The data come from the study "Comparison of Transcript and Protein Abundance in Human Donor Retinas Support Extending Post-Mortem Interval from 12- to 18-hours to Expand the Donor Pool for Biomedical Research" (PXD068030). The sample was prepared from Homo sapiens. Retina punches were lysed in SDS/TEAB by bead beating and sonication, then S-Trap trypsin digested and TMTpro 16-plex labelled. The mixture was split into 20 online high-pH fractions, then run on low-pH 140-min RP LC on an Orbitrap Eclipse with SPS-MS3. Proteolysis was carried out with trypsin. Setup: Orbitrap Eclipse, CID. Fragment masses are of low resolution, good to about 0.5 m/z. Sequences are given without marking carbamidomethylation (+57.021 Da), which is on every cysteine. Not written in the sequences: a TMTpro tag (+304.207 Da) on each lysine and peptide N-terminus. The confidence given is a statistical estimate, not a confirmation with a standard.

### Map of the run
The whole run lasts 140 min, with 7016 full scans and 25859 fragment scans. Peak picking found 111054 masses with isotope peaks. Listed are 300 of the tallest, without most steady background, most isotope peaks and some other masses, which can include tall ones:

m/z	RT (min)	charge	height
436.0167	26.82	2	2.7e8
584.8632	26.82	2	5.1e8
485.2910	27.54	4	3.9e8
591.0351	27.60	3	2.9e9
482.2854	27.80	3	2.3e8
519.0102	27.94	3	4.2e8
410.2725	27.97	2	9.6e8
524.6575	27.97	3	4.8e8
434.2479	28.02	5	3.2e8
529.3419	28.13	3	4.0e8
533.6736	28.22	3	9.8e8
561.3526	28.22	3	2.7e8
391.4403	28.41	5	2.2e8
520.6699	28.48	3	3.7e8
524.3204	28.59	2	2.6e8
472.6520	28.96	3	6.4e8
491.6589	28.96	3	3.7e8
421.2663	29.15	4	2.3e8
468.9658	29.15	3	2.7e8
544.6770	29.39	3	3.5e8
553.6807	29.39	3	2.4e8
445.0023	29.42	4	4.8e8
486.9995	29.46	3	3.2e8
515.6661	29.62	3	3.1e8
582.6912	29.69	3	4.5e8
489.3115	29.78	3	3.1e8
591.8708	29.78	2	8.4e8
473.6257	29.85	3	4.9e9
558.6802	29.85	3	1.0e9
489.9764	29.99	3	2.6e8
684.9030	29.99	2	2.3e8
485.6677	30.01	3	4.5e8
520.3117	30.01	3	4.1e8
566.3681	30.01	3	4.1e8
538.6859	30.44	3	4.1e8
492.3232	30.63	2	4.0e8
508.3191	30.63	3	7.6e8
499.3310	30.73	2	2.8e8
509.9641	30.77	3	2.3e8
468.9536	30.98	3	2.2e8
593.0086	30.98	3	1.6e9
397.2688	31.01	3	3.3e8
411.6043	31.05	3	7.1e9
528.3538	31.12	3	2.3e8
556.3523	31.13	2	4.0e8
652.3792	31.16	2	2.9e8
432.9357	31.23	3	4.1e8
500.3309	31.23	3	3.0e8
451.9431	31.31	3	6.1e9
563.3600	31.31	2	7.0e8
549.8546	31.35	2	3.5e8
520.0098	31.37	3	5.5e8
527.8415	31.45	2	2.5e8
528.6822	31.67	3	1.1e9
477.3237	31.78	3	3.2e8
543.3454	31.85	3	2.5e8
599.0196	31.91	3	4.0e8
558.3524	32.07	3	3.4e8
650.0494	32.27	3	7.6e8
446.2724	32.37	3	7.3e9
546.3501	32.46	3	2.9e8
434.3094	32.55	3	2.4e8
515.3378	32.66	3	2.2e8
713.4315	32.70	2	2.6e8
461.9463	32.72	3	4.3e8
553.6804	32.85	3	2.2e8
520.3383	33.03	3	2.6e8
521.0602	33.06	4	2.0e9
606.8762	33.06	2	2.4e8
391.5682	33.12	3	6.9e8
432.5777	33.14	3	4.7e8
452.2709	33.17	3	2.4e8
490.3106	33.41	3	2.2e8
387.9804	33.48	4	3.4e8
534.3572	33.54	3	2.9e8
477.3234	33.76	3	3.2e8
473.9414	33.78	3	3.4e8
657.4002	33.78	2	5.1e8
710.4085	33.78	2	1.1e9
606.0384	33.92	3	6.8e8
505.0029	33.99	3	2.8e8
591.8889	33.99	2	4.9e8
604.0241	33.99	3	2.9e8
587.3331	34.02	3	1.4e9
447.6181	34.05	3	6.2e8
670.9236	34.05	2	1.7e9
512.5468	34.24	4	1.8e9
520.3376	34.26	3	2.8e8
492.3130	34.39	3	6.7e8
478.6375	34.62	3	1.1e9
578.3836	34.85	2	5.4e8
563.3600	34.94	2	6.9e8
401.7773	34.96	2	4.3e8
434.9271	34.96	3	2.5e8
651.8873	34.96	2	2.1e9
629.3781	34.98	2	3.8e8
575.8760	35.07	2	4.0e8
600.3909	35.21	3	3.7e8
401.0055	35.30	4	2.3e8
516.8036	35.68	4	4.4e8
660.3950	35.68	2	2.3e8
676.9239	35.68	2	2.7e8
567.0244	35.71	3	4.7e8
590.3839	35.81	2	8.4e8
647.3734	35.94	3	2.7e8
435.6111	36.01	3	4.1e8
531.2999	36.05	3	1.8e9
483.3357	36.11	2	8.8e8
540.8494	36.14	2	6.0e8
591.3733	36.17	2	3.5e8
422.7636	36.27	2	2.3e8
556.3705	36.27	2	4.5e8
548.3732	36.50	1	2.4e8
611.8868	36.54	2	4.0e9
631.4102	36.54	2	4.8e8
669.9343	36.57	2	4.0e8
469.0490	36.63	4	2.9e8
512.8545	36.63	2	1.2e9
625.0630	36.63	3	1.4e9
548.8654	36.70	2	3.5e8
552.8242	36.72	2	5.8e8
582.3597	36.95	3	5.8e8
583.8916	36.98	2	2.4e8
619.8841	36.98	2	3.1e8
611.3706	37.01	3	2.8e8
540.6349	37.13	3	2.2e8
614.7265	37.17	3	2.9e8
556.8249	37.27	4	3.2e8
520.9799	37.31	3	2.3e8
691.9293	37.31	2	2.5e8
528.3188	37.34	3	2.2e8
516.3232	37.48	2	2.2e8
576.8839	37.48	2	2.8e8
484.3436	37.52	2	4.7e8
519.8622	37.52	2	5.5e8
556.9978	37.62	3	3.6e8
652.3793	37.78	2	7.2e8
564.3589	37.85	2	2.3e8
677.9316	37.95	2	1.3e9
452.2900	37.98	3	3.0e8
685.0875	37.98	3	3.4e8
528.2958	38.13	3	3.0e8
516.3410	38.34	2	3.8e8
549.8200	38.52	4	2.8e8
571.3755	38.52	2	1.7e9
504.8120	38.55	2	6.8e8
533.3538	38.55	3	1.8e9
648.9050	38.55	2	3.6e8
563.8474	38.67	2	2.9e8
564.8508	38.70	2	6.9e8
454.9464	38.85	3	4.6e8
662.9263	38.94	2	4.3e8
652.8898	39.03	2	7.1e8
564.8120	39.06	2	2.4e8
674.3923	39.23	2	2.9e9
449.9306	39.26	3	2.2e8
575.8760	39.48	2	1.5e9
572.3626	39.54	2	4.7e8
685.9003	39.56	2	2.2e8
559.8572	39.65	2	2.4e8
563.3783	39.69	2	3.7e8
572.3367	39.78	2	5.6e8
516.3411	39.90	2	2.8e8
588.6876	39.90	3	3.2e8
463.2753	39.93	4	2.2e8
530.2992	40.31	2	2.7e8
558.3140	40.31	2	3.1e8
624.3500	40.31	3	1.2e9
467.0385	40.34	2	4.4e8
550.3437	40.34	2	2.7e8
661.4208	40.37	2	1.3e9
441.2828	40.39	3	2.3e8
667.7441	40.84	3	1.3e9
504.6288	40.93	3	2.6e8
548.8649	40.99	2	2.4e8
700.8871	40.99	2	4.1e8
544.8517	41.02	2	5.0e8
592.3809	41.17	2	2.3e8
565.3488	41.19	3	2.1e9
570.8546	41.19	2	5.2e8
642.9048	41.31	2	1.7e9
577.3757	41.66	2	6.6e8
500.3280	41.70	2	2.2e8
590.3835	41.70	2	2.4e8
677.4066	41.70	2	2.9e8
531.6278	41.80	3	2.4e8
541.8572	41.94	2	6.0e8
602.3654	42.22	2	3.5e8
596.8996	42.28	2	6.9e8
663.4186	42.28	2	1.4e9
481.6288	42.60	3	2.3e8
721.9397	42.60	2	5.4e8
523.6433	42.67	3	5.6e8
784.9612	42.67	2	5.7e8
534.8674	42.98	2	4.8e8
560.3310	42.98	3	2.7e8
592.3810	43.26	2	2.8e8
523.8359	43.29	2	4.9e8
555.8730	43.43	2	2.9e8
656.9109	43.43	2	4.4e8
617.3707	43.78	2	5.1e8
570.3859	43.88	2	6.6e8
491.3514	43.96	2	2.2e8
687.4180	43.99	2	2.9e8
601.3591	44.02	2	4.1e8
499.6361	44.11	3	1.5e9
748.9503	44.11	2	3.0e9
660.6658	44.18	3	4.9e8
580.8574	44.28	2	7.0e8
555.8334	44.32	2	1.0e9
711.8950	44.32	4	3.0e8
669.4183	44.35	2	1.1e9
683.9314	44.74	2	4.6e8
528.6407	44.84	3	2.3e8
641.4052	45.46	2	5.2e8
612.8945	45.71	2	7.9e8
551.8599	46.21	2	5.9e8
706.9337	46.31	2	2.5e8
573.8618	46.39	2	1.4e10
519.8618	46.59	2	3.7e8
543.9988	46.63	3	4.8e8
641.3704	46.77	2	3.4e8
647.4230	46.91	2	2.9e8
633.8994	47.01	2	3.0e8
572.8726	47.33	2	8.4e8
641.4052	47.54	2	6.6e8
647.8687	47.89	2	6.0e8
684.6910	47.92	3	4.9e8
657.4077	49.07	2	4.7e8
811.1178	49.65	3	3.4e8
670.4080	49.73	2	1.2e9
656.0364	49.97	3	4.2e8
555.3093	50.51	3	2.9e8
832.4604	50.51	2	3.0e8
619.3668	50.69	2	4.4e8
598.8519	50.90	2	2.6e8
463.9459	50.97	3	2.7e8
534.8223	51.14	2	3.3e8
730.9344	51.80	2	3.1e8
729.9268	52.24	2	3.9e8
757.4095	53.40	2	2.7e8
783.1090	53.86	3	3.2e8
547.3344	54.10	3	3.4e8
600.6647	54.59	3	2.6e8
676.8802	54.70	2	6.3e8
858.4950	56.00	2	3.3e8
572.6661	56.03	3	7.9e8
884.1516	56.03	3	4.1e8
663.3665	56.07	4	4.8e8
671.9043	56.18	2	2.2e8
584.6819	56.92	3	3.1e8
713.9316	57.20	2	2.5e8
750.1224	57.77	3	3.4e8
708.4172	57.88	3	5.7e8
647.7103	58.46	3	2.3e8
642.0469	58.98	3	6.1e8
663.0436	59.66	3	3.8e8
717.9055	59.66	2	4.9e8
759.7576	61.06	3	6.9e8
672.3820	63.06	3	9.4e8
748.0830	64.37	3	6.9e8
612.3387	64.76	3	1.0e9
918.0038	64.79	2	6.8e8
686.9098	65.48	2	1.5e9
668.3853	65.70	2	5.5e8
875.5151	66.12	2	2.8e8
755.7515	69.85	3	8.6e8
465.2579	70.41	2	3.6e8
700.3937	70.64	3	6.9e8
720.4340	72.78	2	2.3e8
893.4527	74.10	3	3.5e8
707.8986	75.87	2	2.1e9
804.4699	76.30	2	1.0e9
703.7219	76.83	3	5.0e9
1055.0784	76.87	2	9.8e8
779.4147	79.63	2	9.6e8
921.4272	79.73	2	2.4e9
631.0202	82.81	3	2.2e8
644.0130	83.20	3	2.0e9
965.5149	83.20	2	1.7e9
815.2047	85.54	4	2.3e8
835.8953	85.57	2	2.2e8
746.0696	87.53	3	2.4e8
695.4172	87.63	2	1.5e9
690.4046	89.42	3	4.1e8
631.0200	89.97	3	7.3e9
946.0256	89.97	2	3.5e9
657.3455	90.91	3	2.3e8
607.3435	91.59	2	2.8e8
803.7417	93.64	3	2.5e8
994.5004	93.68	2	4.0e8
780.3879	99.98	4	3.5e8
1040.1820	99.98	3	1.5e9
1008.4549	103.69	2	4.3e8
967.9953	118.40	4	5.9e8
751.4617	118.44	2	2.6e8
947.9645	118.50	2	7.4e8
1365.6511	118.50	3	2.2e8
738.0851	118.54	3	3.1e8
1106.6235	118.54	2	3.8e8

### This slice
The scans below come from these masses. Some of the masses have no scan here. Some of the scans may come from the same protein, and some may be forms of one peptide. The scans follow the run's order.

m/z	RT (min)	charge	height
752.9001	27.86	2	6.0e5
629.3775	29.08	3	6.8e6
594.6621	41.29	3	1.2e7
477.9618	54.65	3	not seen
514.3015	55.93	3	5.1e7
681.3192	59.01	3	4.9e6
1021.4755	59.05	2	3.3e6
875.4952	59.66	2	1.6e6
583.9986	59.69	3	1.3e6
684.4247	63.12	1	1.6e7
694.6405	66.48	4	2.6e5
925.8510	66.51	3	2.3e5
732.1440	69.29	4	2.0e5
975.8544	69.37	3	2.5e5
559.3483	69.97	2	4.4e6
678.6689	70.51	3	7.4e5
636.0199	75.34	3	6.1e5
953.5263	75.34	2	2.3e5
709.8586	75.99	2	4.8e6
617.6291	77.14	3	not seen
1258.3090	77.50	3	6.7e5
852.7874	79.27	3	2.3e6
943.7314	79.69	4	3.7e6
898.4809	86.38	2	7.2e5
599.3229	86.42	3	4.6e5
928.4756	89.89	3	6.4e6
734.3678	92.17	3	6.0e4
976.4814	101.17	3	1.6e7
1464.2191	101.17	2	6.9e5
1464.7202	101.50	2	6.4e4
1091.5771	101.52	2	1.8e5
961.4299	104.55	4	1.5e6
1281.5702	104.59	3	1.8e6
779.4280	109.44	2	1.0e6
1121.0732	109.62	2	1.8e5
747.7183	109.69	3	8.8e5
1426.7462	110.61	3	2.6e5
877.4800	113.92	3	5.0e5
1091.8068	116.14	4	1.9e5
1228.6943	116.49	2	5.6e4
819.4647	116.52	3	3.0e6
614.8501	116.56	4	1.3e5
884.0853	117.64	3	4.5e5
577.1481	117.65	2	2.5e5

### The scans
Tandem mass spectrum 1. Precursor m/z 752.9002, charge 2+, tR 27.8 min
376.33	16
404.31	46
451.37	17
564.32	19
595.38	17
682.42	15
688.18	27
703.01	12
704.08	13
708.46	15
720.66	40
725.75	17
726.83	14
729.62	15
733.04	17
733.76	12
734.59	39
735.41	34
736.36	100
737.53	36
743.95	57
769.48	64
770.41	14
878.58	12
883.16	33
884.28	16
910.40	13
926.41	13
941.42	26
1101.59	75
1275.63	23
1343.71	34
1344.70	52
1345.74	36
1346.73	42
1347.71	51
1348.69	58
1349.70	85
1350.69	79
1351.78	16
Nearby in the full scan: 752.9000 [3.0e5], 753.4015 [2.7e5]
Ions assigned: 451.37 y1 | 595.38 y3 | 682.42 y4 | 769.48 y5 | 941.42 y7 | 1101.59 y8 | 404.31 b1 | 564.32 b2 | 736.36 b4 | 910.40 b6 | 376.33 a1 | 743.95 parent-H2O^2 | 737.53 b4 13C | 770.41 y5 13C
Possible identities: {"VCGDSSSGK": "secure, 99%"}
From: Photoreceptor-specific nuclear receptor (NR2E3, Q9Y5X4)

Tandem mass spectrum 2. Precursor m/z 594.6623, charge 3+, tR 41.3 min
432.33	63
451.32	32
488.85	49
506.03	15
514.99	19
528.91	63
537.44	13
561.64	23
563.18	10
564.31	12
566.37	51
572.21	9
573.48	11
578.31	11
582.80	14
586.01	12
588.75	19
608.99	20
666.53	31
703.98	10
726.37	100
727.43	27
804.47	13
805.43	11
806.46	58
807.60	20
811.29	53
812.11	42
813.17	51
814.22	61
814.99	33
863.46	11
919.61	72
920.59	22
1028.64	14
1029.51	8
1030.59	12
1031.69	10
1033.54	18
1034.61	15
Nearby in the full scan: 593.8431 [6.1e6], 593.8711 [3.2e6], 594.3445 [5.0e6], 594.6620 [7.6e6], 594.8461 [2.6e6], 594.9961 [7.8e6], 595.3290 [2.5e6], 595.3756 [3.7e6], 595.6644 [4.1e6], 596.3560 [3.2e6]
Ions assigned: 451.32 y1 | 566.37 y2 | 726.37 y3 | 863.46 y4 | 432.33 y4^2 | 488.85 y5^2 | 703.98 y9^2 | 806.46 b5 | 919.61 b6 | 528.91 b7^2 | 608.99 b8^2 | 666.53 b9^2 | 727.43 y3 13C | 807.60 b5 13C | 920.59 b6 13C
Possible identities: {"ATLSELHCDK": "secure, 99%"}
From: Hemoglobin subunit beta (HBB, P68871) (or a close relative)

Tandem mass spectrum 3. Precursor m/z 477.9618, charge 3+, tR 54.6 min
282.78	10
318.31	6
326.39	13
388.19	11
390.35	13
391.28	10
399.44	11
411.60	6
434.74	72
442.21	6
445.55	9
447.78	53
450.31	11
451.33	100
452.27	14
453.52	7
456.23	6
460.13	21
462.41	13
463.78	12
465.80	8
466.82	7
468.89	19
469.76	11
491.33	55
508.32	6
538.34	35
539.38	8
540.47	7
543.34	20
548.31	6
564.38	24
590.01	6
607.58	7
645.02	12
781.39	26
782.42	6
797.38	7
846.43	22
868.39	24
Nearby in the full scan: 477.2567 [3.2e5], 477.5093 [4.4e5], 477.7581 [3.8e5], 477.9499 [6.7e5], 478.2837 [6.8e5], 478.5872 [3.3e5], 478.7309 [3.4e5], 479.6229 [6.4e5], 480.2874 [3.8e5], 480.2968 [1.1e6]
Ions assigned: 451.33 y1 | 564.38 y2 | 282.78 y2^2 | 868.39 b5 | 434.74 b5^2 or y5^2
Possible identities: {"FISSELK": "probable, 90%"}
From: Isoform 2 of Stathmin-2 (STMN2, Q93045-2)

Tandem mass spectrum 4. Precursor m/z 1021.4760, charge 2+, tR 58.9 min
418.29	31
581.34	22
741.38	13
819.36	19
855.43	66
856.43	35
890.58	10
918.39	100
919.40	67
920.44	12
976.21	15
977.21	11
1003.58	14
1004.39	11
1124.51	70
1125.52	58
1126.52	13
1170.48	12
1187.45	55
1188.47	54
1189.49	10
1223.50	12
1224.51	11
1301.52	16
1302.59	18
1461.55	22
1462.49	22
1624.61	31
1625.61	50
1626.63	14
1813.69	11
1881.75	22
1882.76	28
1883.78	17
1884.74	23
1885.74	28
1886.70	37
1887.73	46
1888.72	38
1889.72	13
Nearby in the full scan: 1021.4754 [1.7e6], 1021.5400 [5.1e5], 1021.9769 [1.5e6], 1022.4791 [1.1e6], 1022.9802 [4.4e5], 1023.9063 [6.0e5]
Ions assigned: 819.36 y6 | 918.39 y7 | 1187.45 y10 | 1301.52 y11 | 1461.55 y12 | 1624.61 y13 | 418.29 b1 | 581.34 b2 | 741.38 b3 | 855.43 b4 | 1124.51 b7 | 1223.50 b8 | 1170.48 y10-NH3 | 856.43 b4 13C | 919.40 y7 13C | 1125.52 b7 13C | 1224.51 b8 13C | 1462.49 y12 13C
Possible identities: {"LYCNPGDVCYYASR": "probable, 90%"}
From: Collagen alpha-2(IV) chain (COL4A2, P08572)

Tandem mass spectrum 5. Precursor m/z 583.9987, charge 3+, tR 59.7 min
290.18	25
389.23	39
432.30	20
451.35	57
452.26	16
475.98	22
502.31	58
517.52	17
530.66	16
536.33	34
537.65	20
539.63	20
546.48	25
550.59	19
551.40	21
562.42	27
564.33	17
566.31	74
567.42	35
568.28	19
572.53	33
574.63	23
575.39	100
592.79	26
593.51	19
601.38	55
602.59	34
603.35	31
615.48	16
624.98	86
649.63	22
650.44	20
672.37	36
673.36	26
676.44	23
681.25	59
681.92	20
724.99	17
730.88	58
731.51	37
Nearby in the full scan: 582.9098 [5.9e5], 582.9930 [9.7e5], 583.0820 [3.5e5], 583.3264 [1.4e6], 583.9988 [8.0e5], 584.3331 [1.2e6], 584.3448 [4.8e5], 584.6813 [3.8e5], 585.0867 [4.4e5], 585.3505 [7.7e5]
Ions assigned: 290.18 y2 | 389.23 y3 | 502.31 y4 | 601.38 y5 | 672.37 y6 | 546.48 b3 | 475.98 b7^2 | 575.39 b9^2 | 624.98 b10^2 | 681.25 b11^2 | 730.88 b12^2
Possible identities: {"GAIGPYSQAVLVDR": "secure, 99%"}
From: 2-iminobutanoate/2-iminopropanoate deaminase (RIDA, P52758)

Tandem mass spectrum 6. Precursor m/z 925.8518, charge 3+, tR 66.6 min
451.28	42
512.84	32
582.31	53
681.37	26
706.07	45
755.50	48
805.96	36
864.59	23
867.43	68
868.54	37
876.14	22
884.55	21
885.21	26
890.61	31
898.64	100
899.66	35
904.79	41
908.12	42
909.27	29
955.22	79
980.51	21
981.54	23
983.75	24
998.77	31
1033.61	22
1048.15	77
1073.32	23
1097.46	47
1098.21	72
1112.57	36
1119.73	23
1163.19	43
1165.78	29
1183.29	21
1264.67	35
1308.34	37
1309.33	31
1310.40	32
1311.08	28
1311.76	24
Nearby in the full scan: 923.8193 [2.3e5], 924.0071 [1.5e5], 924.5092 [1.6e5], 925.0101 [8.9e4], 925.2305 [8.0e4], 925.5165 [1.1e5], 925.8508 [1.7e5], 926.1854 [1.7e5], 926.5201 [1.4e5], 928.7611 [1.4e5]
Ions assigned: 451.28 y1 | 582.31 y2 | 681.37 y3 | 867.43 y5 | 980.51 y6 | 1165.78 y8 | 512.84 b4^2 | 706.07 b8^2 | 755.50 b9^2 | 805.96 b10^2 | 898.64 b12^2 | 955.22 b13^2 | 983.75 b14^2 | 1048.15 b15^2 | 1097.46 b16^2 | 1163.19 b17^2 | 868.54 y5 13C
Possible identities: {"GDKDGSLEVTGQLGEVMK": "secure, 99%"}
From: Lon protease homolog, mitochondrial (LONP1, P36776)

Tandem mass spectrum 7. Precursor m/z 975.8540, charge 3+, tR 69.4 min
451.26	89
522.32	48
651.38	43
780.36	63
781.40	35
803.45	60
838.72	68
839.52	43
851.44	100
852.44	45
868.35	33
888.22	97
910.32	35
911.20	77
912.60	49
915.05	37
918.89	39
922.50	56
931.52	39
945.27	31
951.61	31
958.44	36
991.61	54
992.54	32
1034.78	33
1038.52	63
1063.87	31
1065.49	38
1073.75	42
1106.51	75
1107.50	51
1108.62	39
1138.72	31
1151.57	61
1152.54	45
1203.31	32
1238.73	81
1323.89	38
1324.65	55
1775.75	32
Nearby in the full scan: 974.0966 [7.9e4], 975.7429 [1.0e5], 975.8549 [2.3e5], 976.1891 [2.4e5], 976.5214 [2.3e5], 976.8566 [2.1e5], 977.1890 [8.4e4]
Ions assigned: 451.26 y1 | 522.32 y2 | 651.38 y3 | 780.36 y4 | 851.44 y5 | 1151.57 y9 | 910.32 y16^2 | 803.45 b5 | 991.61 b7 | 1106.51 b8 | 838.72 b14^2 | 888.22 b15^2 | 931.52 b16^2 | 1038.52 b19^2 | 1073.75 b20^2 | 922.50 b16-H2O^2 | 781.40 y4 13C | 852.44 y5 13C | 992.54 b7 13C | 1107.50 b8 13C | 1152.54 y9 13C
Possible identities: {"ISGQIGMDPSSGQLVSGGVAEEAK": "probable, 90%"}
From: 2-iminobutanoate/2-iminopropanoate deaminase (RIDA, P52758)

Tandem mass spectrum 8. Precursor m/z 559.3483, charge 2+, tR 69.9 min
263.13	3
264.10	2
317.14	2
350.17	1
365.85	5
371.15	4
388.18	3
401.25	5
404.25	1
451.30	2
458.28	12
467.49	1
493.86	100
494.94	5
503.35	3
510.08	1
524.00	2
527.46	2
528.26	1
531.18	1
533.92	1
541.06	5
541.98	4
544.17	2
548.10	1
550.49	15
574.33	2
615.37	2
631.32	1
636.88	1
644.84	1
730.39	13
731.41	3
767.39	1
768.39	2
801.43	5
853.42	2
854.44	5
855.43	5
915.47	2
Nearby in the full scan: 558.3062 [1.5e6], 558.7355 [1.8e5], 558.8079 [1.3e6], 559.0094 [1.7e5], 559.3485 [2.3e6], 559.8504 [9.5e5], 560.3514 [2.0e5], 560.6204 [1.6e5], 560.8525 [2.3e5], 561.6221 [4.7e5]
Ions assigned: 317.14 y3 | 388.18 y4 | 615.37 y7 | 503.35 b2 | 574.33 b3 | 730.39 b5 | 801.43 b6 | 371.15 y4-NH3 | 550.49 parent-H2O^2 | 731.41 b5 13C
Possible identities: {"VVAGVANAL": "secure, 99%"}
From: Hemoglobin subunit beta (HBB, P68871) (or a close relative)

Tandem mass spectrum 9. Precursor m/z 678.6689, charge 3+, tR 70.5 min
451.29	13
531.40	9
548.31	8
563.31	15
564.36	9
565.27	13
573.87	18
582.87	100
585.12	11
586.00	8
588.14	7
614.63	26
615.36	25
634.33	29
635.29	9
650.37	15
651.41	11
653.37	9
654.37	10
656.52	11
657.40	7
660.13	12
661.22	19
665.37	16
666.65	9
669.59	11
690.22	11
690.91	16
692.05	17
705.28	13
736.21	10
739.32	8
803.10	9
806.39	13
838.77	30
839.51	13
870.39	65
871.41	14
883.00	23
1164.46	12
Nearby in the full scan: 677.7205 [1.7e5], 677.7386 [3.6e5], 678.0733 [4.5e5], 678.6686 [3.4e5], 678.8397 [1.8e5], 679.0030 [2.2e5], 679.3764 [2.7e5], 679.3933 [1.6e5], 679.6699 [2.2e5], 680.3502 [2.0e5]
Ions assigned: 563.31 y4 | 634.33 y5 | 705.28 y6 | 806.39 y7 | 1164.46 y10 | 582.87 y10^2 | 870.39 b5 | 665.37 b9^2 | 573.87 y10-H2O^2 | 739.32 b4-H2O | 656.52 b9-H2O^2 | 692.05 b10-H2O^2 | 635.29 y5 13C | 871.41 b5 13C
Possible identities: {"SYDSLPNFTAADCLR": "probable, 90%"}
From: Protein FAM91A1 (FAM91A1, Q658Y4)

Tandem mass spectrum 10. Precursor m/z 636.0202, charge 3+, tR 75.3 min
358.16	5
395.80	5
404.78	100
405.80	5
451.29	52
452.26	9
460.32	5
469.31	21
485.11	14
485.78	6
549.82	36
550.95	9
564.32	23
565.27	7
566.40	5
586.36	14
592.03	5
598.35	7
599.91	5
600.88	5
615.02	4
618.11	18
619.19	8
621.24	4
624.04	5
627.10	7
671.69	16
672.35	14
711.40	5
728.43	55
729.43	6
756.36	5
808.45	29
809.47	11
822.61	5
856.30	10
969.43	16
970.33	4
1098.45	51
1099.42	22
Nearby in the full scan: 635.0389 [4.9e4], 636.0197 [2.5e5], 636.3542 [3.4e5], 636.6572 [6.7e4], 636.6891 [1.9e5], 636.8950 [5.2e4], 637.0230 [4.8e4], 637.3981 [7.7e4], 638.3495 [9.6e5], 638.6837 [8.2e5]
Ions assigned: 451.29 y1 | 564.32 y2 | 711.40 y3 | 808.45 y4 | 404.78 y4^2 | 469.31 y5^2 | 856.30 b5 | 969.43 b6 | 485.11 b6^2 | 1098.45 b7 | 549.82 b7^2 | 598.35 b8^2 | 671.69 b9^2 | 728.43 b10^2 | 460.32 y5-H2O^2 | 452.26 y1 13C | 565.27 y2 13C | 809.47 y4 13C | 970.33 b6 13C | 1099.42 b7 13C
Possible identities: {"YSDADIEPFLK": "secure, 99%"}
From: Cytoskeleton-associated protein 5 (CKAP5, Q14008)

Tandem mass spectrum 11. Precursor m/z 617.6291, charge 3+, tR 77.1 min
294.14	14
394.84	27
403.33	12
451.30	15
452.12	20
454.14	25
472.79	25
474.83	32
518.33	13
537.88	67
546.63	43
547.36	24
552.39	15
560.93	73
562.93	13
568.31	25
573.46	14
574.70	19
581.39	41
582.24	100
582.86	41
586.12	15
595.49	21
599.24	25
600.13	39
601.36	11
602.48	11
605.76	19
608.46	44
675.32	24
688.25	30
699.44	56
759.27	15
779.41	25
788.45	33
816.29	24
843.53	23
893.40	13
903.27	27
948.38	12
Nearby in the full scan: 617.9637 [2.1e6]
Ions assigned: 294.14 y2 | 454.14 y3 | 688.25 y5 | 759.27 y6 | 816.29 y7 | 903.27 y8 | 547.36 b2 | 675.32 b3 | 788.45 b4 | 948.38 b5 | 474.83 b5^2 | 518.33 b6^2 | 546.63 b7^2 | 582.24 b8^2 | 699.44 b10^2 | 779.41 b11^2 | 843.53 b12^2 | 599.24 y4-H2O | 537.88 b7-H2O^2 | 573.46 b8-H2O^2
Possible identities: {"IEQLCSGAAYCQF": "secure, 99%"}
From: Microtubule-associated protein RP/EB family member 3 (MAPRE3, Q9UPY8) (or a close relative)

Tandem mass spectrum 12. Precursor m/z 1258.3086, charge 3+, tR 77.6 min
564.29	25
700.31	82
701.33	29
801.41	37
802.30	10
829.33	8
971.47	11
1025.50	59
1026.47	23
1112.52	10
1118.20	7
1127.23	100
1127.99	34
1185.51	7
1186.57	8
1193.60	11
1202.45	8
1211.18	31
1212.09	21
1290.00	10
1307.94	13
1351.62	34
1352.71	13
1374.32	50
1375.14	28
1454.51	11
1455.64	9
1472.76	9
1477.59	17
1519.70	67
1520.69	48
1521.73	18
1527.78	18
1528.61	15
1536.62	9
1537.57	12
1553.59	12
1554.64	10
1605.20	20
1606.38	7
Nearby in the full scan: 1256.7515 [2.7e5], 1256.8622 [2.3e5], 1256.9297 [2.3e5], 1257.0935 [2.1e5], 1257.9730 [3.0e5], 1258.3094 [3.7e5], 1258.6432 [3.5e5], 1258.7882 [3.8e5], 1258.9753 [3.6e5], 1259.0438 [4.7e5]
Ions assigned: 700.31 y6 | 801.41 y7 | 971.47 y9 | 1185.51 y11 | 1127.23 y22^2 | 1211.18 y24^2 | 1290.00 y26^2 | 1374.32 y28^2 | 1605.20 y33^2 | 564.29 b3 | 829.33 b6 | 1025.50 b8 | 1193.60 b10 | 1351.62 b12 | 1519.70 b14 | 1536.62 b30^2 | 1118.20 y22-H2O^2 | 1527.78 b30-H2O^2 | 701.33 y6 13C | 802.30 y7 13C | 1026.47 b8 13C | 1352.71 b12 13C | 1520.69 b14 13C
Possible identities: {"GAMPPAPVPAGTPAPP(ox)GPATMMPDGTLGLTPPTTER picked at isotope +1": "outside chance, 30%", "GAMPPAPVPAGTPAPPGPATMM(ox)PDGTLGLTPPTTER picked at isotope +1": "outside chance, 30%", "GAMPPAPVPAGTPAPPGPATM(ox)MPDGTLGLTPPTTER picked at isotope +1": "outside chance, 25%"}
From: Non-POU domain-containing octamer-binding protein (NONO, Q15233)

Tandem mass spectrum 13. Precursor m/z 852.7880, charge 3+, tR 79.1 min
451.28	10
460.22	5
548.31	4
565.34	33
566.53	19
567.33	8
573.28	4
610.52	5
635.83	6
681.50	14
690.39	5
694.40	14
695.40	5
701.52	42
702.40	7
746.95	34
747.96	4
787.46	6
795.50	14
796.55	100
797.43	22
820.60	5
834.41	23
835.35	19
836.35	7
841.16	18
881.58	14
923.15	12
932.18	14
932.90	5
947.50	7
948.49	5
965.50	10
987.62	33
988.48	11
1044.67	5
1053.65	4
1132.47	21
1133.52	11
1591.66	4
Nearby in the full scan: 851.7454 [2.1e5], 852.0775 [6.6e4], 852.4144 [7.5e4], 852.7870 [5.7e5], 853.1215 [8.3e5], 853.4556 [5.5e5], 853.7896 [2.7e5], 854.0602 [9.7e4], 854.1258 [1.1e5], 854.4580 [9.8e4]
Ions assigned: 451.28 y1 | 565.34 y2 | 694.40 y3 | 795.50 y4 | 965.50 y6 | 1132.47 b8 | 610.52 b9^2 | 746.95 b11^2 | 1591.66 b12 | 796.55 b12^2 | 881.58 b14^2 | 932.18 b15^2 | 1053.65 b17^2 | 548.31 y2-NH3 | 834.41 y5-H2O | 947.50 y6-H2O | 681.50 b10-H2O^2 | 787.46 b12-H2O^2 | 923.15 b15-H2O^2 | 987.62 b16-H2O^2 | 1044.67 b17-H2O^2 | 695.40 y3 13C | 1133.52 b8 13C
Possible identities: {"NLADEDAVSCLVLGTENK": "probable, 90%"}
From: BBSome complex member BBS1 (BBS1, Q8NFJ9)

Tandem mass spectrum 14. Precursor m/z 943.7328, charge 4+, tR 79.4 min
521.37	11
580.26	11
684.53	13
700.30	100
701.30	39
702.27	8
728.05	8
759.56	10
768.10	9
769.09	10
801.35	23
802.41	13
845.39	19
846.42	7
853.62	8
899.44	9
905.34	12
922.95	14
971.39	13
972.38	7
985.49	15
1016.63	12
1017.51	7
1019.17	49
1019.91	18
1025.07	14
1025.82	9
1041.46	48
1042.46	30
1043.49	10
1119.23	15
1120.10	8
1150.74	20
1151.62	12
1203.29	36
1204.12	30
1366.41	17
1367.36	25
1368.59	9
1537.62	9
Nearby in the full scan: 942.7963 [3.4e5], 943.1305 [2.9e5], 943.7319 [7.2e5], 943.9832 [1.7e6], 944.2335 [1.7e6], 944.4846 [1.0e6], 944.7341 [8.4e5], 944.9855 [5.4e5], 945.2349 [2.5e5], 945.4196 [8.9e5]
Ions assigned: 700.30 y6 | 801.35 y7 | 971.39 y9 | 728.05 y14^2 | 1119.23 y22^2 | 1203.29 y24^2 | 1366.41 y28^2 | 580.26 b3 | 845.39 b6 | 1041.46 b8 | 521.37 b8^2 | 684.53 b12^2 | 1150.74 b22-H2O^2 | 701.30 y6 13C | 802.41 y7 13C | 846.42 b6 13C | 972.38 y9 13C | 1042.46 b8 13C
Possible identities: {"GAM(ox)PPAPVPAGTPAPPGPATMMPDGTLGLTPPTTER": "probable, 90%"}
From: Non-POU domain-containing octamer-binding protein (NONO, Q15233)

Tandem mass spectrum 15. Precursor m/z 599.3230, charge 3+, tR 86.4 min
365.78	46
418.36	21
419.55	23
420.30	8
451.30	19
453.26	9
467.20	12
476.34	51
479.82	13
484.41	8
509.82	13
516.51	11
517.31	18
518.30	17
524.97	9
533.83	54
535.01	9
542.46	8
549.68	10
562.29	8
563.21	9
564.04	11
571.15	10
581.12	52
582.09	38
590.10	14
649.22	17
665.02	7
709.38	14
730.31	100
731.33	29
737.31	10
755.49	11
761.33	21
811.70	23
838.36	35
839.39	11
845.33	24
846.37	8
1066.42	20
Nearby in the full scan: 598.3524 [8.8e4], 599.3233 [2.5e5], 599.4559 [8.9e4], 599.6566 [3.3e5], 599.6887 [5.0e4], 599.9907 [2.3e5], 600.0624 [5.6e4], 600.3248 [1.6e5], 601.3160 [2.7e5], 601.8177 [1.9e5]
Ions assigned: 730.31 y6 | 365.78 y6^2 | 845.33 y7 | 479.82 y8^2 | 418.36 b1 | 562.29 b3 | 709.38 b4 | 838.36 b5 | 476.34 b6^2 | 1066.42 b7 | 533.83 b7^2 | 811.70 b12^2 | 467.20 b6-H2O^2 | 524.97 b7-H2O^2 | 731.33 y6 13C | 839.39 b5 13C | 846.37 y7 13C
Possible identities: {"ISGFELDPDPFVR": "secure, 99%"}
From: Sodium-dependent multivitamin transporter (SLC5A6, Q9Y289)

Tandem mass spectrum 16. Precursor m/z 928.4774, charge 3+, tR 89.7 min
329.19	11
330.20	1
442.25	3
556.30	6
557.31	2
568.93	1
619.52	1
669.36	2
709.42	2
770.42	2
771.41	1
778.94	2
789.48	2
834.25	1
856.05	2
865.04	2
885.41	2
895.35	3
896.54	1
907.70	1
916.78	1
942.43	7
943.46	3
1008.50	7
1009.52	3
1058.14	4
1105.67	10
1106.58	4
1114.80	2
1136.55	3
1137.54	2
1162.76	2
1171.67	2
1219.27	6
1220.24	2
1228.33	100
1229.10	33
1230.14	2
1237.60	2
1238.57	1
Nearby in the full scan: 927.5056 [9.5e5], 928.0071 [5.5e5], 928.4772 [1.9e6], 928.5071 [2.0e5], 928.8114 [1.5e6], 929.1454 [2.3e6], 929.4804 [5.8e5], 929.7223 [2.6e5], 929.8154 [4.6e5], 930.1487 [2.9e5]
Ions assigned: 329.19 y3 | 442.25 y4 | 556.30 y5 | 770.42 y7 | 942.43 y9 | 709.42 b4 | 895.35 b6 | 1008.50 b7 | 1136.55 b9 | 1237.60 b10 | 778.94 b13^2 | 1058.14 b19^2 | 1171.67 b21^2 | 1228.33 b22^2 | 856.05 b15-H2O^2 | 1105.67 b20-H2O^2 | 1219.27 b22-H2O^2 | 557.31 y5 13C | 771.41 y7 13C | 896.54 b6 13C | 943.46 y9 13C | 1137.54 b9 13C | 1238.57 b10 13C
Possible identities: {"AGLYGEIGATGDFGDIGDTINLPGR": "secure, 99%"}
From: Collagen alpha-2(IV) chain (COL4A2, P08572)

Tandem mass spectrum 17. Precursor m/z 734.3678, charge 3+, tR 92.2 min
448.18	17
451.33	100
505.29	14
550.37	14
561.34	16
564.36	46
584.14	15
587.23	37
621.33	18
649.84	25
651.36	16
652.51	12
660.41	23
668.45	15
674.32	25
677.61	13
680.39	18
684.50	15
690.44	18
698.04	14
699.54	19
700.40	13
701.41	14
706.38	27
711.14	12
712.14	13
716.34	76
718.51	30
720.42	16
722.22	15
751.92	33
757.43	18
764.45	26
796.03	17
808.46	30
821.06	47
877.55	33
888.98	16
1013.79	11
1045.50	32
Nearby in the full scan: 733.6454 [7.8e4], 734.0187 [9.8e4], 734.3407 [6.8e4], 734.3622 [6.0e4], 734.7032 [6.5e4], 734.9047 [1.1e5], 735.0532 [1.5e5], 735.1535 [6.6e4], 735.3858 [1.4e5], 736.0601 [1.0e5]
Ions assigned: 448.18 y4 | 561.34 y5 | 674.32 y6 | 651.36 b2 | 821.06 b11^2 | 877.55 b12^2 | 764.45 b3 or b10^2
Possible identities: {"WCLADGYDLEILDGTR": "probable, 85%"}
From: Double-stranded RNA-specific adenosine deaminase (ADAR, P55265)

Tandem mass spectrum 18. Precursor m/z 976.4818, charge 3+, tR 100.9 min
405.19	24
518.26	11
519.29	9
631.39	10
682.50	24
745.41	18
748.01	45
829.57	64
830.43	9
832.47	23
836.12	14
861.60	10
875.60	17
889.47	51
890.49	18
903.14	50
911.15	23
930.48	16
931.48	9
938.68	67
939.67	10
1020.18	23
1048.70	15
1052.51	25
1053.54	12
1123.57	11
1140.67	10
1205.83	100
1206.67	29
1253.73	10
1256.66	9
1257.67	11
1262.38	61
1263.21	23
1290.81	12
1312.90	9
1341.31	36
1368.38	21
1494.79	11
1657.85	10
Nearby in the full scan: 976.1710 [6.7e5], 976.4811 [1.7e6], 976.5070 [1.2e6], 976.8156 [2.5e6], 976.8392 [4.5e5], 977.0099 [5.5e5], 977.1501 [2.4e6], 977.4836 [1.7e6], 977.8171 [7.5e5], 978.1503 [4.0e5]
Ions assigned: 405.19 y3 | 518.26 y4 | 631.39 y5 | 745.41 y6 | 832.47 y7 | 1052.51 y9 | 1123.57 y10 | 1494.79 b11 | 748.01 b11^2 | 1657.85 b12 | 829.57 b12^2 | 903.14 b13^2 | 938.68 b14^2 | 1048.70 b16^2 | 1205.83 b19^2 | 1262.38 b20^2 | 1312.90 b21^2 | 1368.38 b22-H2O^2 | 889.47 y8 or b6 | 1020.18 y17^2 or b15^2 | 1053.54 y9 13C
Possible identities: {"DVTGPDEESFLYFAYGSNLLTER": "secure, 99%"}
From: Gamma-glutamylcyclotransferase (GGCT, O75223)

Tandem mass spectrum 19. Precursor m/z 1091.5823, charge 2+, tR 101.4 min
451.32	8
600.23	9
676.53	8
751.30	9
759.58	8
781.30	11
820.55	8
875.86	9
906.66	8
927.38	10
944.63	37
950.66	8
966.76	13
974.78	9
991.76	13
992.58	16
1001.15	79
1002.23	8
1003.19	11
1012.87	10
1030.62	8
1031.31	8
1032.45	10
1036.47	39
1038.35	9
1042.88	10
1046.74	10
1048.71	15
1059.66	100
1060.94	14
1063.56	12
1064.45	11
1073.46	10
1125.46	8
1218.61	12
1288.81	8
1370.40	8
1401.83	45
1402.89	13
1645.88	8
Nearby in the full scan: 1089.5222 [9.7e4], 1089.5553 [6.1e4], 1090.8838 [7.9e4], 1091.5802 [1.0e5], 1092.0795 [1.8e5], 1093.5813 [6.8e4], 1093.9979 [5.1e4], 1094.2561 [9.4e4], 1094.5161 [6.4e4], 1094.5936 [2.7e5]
Ions assigned: 781.30 y6 | 759.58 b4 | 1288.81 b9 | 1401.83 b10 | 1645.88 b12 | 1030.62 b7-NH3 | 1402.89 b10 13C
Possible identities: {"LLDLSSNQLIDENQLY": "probable, 90%"}
From: Tubulin-specific chaperone E (TBCE, Q15813)

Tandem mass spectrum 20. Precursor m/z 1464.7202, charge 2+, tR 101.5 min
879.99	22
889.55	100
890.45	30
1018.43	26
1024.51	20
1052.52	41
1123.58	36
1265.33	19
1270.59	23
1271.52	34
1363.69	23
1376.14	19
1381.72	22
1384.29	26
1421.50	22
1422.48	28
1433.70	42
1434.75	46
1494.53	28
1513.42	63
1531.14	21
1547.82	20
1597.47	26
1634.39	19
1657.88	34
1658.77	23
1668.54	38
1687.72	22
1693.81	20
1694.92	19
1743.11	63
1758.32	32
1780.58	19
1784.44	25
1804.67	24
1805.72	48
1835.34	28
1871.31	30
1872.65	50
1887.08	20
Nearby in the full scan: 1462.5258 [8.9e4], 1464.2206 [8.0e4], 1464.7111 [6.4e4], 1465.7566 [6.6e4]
Ions assigned: 1052.52 y9 | 1123.58 y10 | 1270.59 y11 | 1433.70 y12 | 1693.81 y14 | 1018.43 b7 | 1381.72 b10 | 1494.53 b11 | 1657.88 b12 | 1804.67 b13 | 1363.69 b10-H2O | 889.55 y8 or b6 | 1434.75 y12 13C | 1658.77 b12 13C | 1694.92 y14 13C
Possible identities: {"DVTGPDEESFLYFAYGSNLLTER picked at isotope +1": "probable, 90%"}
From: Gamma-glutamylcyclotransferase (GGCT, O75223)

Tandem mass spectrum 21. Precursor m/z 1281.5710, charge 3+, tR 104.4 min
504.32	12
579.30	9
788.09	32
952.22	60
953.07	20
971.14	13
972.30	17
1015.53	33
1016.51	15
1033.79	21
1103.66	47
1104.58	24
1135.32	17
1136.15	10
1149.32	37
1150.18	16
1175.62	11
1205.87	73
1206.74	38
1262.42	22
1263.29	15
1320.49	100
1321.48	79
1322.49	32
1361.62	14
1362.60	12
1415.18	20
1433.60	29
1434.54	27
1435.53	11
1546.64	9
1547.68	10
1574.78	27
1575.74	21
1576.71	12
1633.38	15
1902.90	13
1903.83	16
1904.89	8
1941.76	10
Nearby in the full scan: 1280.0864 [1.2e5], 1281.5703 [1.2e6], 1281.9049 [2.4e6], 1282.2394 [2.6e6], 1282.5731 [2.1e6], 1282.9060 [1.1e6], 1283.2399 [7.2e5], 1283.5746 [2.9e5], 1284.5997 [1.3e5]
Ions assigned: 579.30 y5 | 972.30 y8 | 1103.66 y9 | 1320.49 y11 | 1433.60 y12 | 1546.64 y13 | 971.14 y16^2 | 1135.32 y19^2 | 504.32 b3 | 1015.53 b8 | 1175.62 b9 | 1361.62 b11 | 1574.78 b13 | 788.09 b13^2 | 1902.90 b16 | 952.22 b16^2 | 1033.79 b17^2 | 1149.32 b19^2 | 1205.87 b20^2 | 1262.42 b21^2 | 1016.51 b8 13C | 1104.58 y9 13C | 1321.48 y11 13C | 1362.60 b11 13C | 1434.54 y12 13C | 1547.68 y13 13C | 1575.74 b13 13C | 1903.83 b16 13C
Possible identities: {"AGAPDEAVCGENVSQIYCALLGCMDDYTTDSR": "probable, 90%"}
From: Tubulin-specific chaperone D (TBCD, Q9BTW9)

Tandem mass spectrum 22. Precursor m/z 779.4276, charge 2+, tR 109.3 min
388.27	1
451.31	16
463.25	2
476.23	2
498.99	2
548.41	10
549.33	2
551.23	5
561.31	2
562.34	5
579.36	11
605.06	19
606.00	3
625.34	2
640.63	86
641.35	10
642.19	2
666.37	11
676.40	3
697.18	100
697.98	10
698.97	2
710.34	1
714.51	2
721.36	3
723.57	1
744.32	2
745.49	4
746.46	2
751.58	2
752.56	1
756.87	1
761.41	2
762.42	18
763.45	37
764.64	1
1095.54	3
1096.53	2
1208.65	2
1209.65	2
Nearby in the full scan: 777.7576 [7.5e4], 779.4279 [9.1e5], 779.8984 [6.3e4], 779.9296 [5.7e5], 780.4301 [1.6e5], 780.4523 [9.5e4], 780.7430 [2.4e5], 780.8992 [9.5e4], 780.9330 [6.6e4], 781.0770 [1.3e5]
Ions assigned: 562.34 y5 | 1208.65 b9 | 721.36 b4-H2O | 1209.65 b9 13C
Possible identities: {"GTEFEGAVIALF": "favoured, 75%"}
From: Protein transport protein Sec61 subunit alpha isoform 2 (SEC61A2, Q9H9S3), if the peptide is right

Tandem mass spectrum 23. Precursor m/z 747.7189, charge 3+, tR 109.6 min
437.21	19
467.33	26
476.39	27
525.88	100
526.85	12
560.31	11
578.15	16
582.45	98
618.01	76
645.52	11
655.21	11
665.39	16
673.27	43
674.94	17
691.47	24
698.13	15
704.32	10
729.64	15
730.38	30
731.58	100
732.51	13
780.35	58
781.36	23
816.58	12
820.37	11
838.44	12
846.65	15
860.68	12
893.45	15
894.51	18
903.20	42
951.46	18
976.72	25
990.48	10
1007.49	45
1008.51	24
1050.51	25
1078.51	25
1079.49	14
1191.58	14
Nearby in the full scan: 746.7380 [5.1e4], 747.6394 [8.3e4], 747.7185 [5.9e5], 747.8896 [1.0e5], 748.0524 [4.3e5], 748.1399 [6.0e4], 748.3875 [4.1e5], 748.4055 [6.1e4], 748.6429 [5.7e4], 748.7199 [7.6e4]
Ions assigned: 437.21 y3 | 665.39 y5 | 780.35 y6 | 893.45 y7 | 1007.49 y8 | 1078.51 y9 | 1191.58 y10 | 838.44 b5 | 951.46 b6 | 476.39 b6^2 | 1050.51 b7 | 525.88 b7^2 | 582.45 b8^2 | 618.01 b9^2 | 674.94 b10^2 | 731.58 b11^2 | 846.65 b13^2 | 903.20 b14^2 | 976.72 b15^2 | 990.48 y8-NH3 | 820.37 b5-H2O | 781.36 y6 13C | 1008.51 y8 13C | 1079.49 y9 13C
Possible identities: {"MDADTLVLANIDDLFDR": "secure, 99%"}
From: Glycogenin-1 (GYG1, P46976)

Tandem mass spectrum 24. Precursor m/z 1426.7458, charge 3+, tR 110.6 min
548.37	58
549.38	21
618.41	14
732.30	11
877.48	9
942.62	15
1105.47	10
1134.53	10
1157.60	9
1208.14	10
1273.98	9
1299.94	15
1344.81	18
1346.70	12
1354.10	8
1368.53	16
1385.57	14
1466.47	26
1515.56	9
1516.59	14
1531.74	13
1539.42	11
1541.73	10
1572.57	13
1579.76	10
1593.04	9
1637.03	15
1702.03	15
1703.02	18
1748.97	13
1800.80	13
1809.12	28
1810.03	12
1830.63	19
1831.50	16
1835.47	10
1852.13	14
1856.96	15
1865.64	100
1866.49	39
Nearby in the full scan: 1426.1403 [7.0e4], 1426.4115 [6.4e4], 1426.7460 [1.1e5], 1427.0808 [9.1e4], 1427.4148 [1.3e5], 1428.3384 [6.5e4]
Ions assigned: 548.37 y2 | 1134.53 y7 | 1346.70 y9 | 1703.02 y12 | 1157.60 y18^2 | 1299.94 y21^2 | 1830.63 y31^2 | 618.41 b3 | 732.30 b4 | 942.62 b6 | 1105.47 b7 | 1344.81 b23^2 | 1466.47 b25^2 | 1572.57 b27^2 | 1637.03 b28^2 | 1809.12 b31^2 | 1865.64 b32^2 | 549.38 y2 13C
Possible identities: {"VVDNPIYLSDMGAALTGAESHELQDVLEETNIPK picked at isotope +1": "probable, 90%"}
From: Lon protease homolog, mitochondrial (LONP1, P36776)

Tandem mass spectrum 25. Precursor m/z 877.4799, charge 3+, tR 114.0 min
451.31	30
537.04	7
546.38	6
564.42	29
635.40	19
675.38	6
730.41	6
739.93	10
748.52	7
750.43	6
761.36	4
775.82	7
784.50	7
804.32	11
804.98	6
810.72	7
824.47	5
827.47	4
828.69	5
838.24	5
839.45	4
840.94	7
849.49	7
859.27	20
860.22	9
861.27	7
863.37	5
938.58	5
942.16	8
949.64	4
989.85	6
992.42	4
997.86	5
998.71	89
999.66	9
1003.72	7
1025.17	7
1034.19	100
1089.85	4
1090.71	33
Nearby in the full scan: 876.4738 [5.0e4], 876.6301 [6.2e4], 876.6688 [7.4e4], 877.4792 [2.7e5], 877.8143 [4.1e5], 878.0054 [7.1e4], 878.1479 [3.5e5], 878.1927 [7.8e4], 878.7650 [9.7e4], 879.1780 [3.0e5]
Ions assigned: 451.31 y1 | 564.42 y2 | 635.40 y3 | 748.52 y4 | 750.43 b4 | 675.38 b9^2 | 739.93 b10^2 | 804.32 b11^2 | 942.16 b13^2 | 998.71 b14^2 | 1090.71 b16^2 | 1034.19 y15^2 or b15^2
Possible identities: {"QMSVIEEDLEEFQLALK": "probable, 90%"}
From: N-terminal EF-hand calcium-binding protein 1 (NECAB1, Q8N987)

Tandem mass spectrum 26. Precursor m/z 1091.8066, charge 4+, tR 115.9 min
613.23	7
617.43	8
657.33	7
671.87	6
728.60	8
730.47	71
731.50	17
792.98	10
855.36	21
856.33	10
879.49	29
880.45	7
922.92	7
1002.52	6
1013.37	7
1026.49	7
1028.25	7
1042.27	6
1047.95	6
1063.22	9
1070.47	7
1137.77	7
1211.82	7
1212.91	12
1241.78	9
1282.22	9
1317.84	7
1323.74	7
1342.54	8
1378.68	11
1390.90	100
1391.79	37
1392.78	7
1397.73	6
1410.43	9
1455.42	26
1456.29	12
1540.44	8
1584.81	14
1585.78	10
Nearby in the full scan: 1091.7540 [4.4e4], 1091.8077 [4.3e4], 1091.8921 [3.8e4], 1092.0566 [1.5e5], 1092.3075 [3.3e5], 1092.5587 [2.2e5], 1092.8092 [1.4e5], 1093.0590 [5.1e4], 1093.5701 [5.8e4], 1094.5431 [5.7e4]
Ions assigned: 879.49 y7 | 1026.49 y8 | 1390.90 y25^2 | 1455.42 y26^2 | 1540.44 y28^2 | 617.43 b3 | 730.47 b4 | 671.87 b10^2 | 728.60 b11^2 | 1584.81 b12 | 792.98 b12^2 | 1410.43 b24-H2O^2 | 731.50 b4 13C | 880.45 y7 13C | 1585.78 b12 13C
Possible identities: {"QALIPVDEDGLEPQVCVIELGGTVGDIESM(ox)PFIEAFR": "probable, 90%"}
From: CTP synthase 1 (CTPS1, P17812)

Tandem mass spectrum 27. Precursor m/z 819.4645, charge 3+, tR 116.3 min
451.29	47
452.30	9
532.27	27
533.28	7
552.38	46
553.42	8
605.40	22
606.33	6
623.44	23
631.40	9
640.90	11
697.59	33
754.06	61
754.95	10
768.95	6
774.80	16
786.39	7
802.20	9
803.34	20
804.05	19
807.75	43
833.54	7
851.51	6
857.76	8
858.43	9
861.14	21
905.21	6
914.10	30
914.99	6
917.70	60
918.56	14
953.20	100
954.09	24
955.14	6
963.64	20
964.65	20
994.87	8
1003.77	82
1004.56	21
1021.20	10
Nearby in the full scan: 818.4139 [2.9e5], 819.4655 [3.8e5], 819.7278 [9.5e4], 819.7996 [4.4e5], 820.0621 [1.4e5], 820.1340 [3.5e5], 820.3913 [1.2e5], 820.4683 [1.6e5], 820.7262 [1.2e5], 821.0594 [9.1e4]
Ions assigned: 451.29 y1 | 552.38 y2 | 623.44 y3 | 851.51 y5 | 640.90 b8^2 | 697.59 b9^2 | 754.06 b10^2 | 803.34 b11^2 | 861.14 b12^2 | 917.70 b13^2 | 953.20 b14^2 | 1003.77 b15^2 | 605.40 y3-H2O | 833.54 y5-H2O | 452.30 y1 13C | 553.42 y2 13C
Possible identities: {"VLEDQFDEIIVDIATK": "probable, 90%"}
From: Kinetochore-associated protein NSL1 homolog (NSL1, Q96IY1)

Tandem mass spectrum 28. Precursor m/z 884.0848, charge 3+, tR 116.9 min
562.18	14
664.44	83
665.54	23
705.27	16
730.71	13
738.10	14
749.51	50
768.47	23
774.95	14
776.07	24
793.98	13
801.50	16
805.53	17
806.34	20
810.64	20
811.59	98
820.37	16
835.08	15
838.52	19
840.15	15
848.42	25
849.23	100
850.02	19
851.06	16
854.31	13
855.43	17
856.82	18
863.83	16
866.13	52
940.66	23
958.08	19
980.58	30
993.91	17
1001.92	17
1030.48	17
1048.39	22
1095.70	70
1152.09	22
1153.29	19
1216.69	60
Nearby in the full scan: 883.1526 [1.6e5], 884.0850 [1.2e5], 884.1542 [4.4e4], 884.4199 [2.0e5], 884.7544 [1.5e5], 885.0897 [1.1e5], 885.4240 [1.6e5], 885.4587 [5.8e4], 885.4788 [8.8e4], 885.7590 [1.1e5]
Ions assigned: 664.44 b3 | 749.51 b10^2 | 958.08 b13^2 | 1095.70 b15^2 | 1152.09 b16^2 | 1216.69 b17^2 | 848.42 y7-NH3 or a5 | 665.54 b3 13C
Possible identities: {"FLVPDM(ox)MDDICQEQFLELS": "outside chance, 30%", "FLVPDMM(ox)DDICQEQFLELS": "outside chance, 25%"}
From: KH domain-containing, RNA-binding, signal transduction-associated protein 1 (KHDRBS1, Q07666), if the peptide is right

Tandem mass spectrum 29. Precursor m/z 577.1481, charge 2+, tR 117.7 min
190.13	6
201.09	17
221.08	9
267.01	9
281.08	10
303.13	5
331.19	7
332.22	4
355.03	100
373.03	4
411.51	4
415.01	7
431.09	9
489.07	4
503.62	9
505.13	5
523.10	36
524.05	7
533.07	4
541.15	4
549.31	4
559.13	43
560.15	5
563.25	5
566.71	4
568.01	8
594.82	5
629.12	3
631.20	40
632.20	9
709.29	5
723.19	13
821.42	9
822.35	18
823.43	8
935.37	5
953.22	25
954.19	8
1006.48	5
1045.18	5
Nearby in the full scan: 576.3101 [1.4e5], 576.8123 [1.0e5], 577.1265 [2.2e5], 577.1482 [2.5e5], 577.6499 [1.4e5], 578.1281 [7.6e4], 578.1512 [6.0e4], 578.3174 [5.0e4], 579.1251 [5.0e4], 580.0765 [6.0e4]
Ions assigned: -
Possible identities: unknown

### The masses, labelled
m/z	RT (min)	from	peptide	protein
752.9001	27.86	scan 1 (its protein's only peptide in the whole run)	VCGDSSSGK	NR2E3 (rests on one peptide)
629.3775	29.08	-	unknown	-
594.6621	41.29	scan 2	ATLSELHCDK	HBB (or a close relative)
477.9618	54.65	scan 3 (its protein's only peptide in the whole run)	FISSELK	STMN2 (rests on one peptide)
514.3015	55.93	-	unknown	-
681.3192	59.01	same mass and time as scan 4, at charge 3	LYCNPGDVCYYASR	COL4A2
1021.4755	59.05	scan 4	LYCNPGDVCYYASR	COL4A2
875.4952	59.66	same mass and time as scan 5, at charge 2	GAIGPYSQAVLVDR	RIDA
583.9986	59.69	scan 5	GAIGPYSQAVLVDR	RIDA
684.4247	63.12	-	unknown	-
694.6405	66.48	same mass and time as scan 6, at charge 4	GDKDGSLEVTGQLGEVMK	LONP1
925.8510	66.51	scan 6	GDKDGSLEVTGQLGEVMK	LONP1
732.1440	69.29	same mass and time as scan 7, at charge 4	ISGQIGMDPSSGQLVSGGVAEEAK	RIDA
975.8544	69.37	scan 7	ISGQIGMDPSSGQLVSGGVAEEAK	RIDA
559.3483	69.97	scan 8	VVAGVANAL	HBB (or a close relative)
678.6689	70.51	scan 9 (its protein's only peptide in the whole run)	SYDSLPNFTAADCLR	FAM91A1 (rests on one peptide)
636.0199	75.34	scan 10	YSDADIEPFLK	CKAP5
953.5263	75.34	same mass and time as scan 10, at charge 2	YSDADIEPFLK	CKAP5
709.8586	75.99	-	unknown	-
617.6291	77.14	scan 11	IEQLCSGAAYCQF	MAPRE3 (or a close relative)
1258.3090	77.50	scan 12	GAMPPAPVPAGTPAPP(ox)GPATMMPDGTLGLTPPTTER picked at isotope +1 (site uncertain)	NONO
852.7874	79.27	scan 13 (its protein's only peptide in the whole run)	NLADEDAVSCLVLGTENK	BBS1 (rests on one peptide)
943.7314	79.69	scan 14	GAM(ox)PPAPVPAGTPAPPGPATMMPDGTLGLTPPTTER	NONO
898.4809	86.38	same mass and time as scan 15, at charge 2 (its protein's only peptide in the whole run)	ISGFELDPDPFVR	SLC5A6 (rests on one peptide)
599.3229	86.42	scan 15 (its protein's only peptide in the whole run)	ISGFELDPDPFVR	SLC5A6 (rests on one peptide)
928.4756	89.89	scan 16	AGLYGEIGATGDFGDIGDTINLPGR	COL4A2
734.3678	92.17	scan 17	WCLADGYDLEILDGTR	ADAR
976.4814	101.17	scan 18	DVTGPDEESFLYFAYGSNLLTER	GGCT
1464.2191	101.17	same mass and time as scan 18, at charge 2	DVTGPDEESFLYFAYGSNLLTER	GGCT
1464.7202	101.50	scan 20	DVTGPDEESFLYFAYGSNLLTER picked at isotope +1	GGCT
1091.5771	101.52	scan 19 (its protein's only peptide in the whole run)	LLDLSSNQLIDENQLY	TBCE (rests on one peptide)
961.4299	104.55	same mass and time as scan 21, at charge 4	AGAPDEAVCGENVSQIYCALLGCMDDYTTDSR	TBCD
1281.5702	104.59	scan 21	AGAPDEAVCGENVSQIYCALLGCMDDYTTDSR	TBCD
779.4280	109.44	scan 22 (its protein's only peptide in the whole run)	GTEFEGAVIALF (uncertain)	SEC61A2, if the peptide is right (rests on one peptide)
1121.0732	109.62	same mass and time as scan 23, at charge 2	MDADTLVLANIDDLFDR	GYG1
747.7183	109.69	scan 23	MDADTLVLANIDDLFDR	GYG1
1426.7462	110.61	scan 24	VVDNPIYLSDMGAALTGAESHELQDVLEETNIPK picked at isotope +1	LONP1
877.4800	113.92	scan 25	QMSVIEEDLEEFQLALK	NECAB1
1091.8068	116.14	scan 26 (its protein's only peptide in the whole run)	QALIPVDEDGLEPQVCVIELGGTVGDIESM(ox)PFIEAFR	CTPS1 (rests on one peptide)
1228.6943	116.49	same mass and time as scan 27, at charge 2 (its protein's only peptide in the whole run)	VLEDQFDEIIVDIATK	NSL1 (rests on one peptide)
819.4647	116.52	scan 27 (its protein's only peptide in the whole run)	VLEDQFDEIIVDIATK	NSL1 (rests on one peptide)
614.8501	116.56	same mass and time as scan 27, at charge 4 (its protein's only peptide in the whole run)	VLEDQFDEIIVDIATK	NSL1 (rests on one peptide)
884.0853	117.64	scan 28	FLVPDM(ox)MDDICQEQFLELS (only a guess)	KHDRBS1, if the peptide is right
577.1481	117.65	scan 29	unknown	-

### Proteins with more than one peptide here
- Scans 2 and 8: 2 peptides of Hemoglobin subunit beta (HBB, P68871). These scans cover residues 87-96 and 134-142 of its 147 residues. 1 of the peptides could also come from a close relative.
- Scans 4 and 16: 2 peptides of Collagen alpha-2(IV) chain (COL4A2, P08572). These scans cover residues 1078-1102 and 1547-1560 of its 1712 residues.
- Scans 5 and 7: 2 peptides of 2-iminobutanoate/2-iminopropanoate deaminase (RIDA, P52758). These scans cover residues 16-29 and 33-56 of its 137 residues.
- Scans 6 and 24: 2 peptides of Lon protease homolog, mitochondrial (LONP1, P36776). These scans cover residues 324-357 and 794-811 of its 959 residues.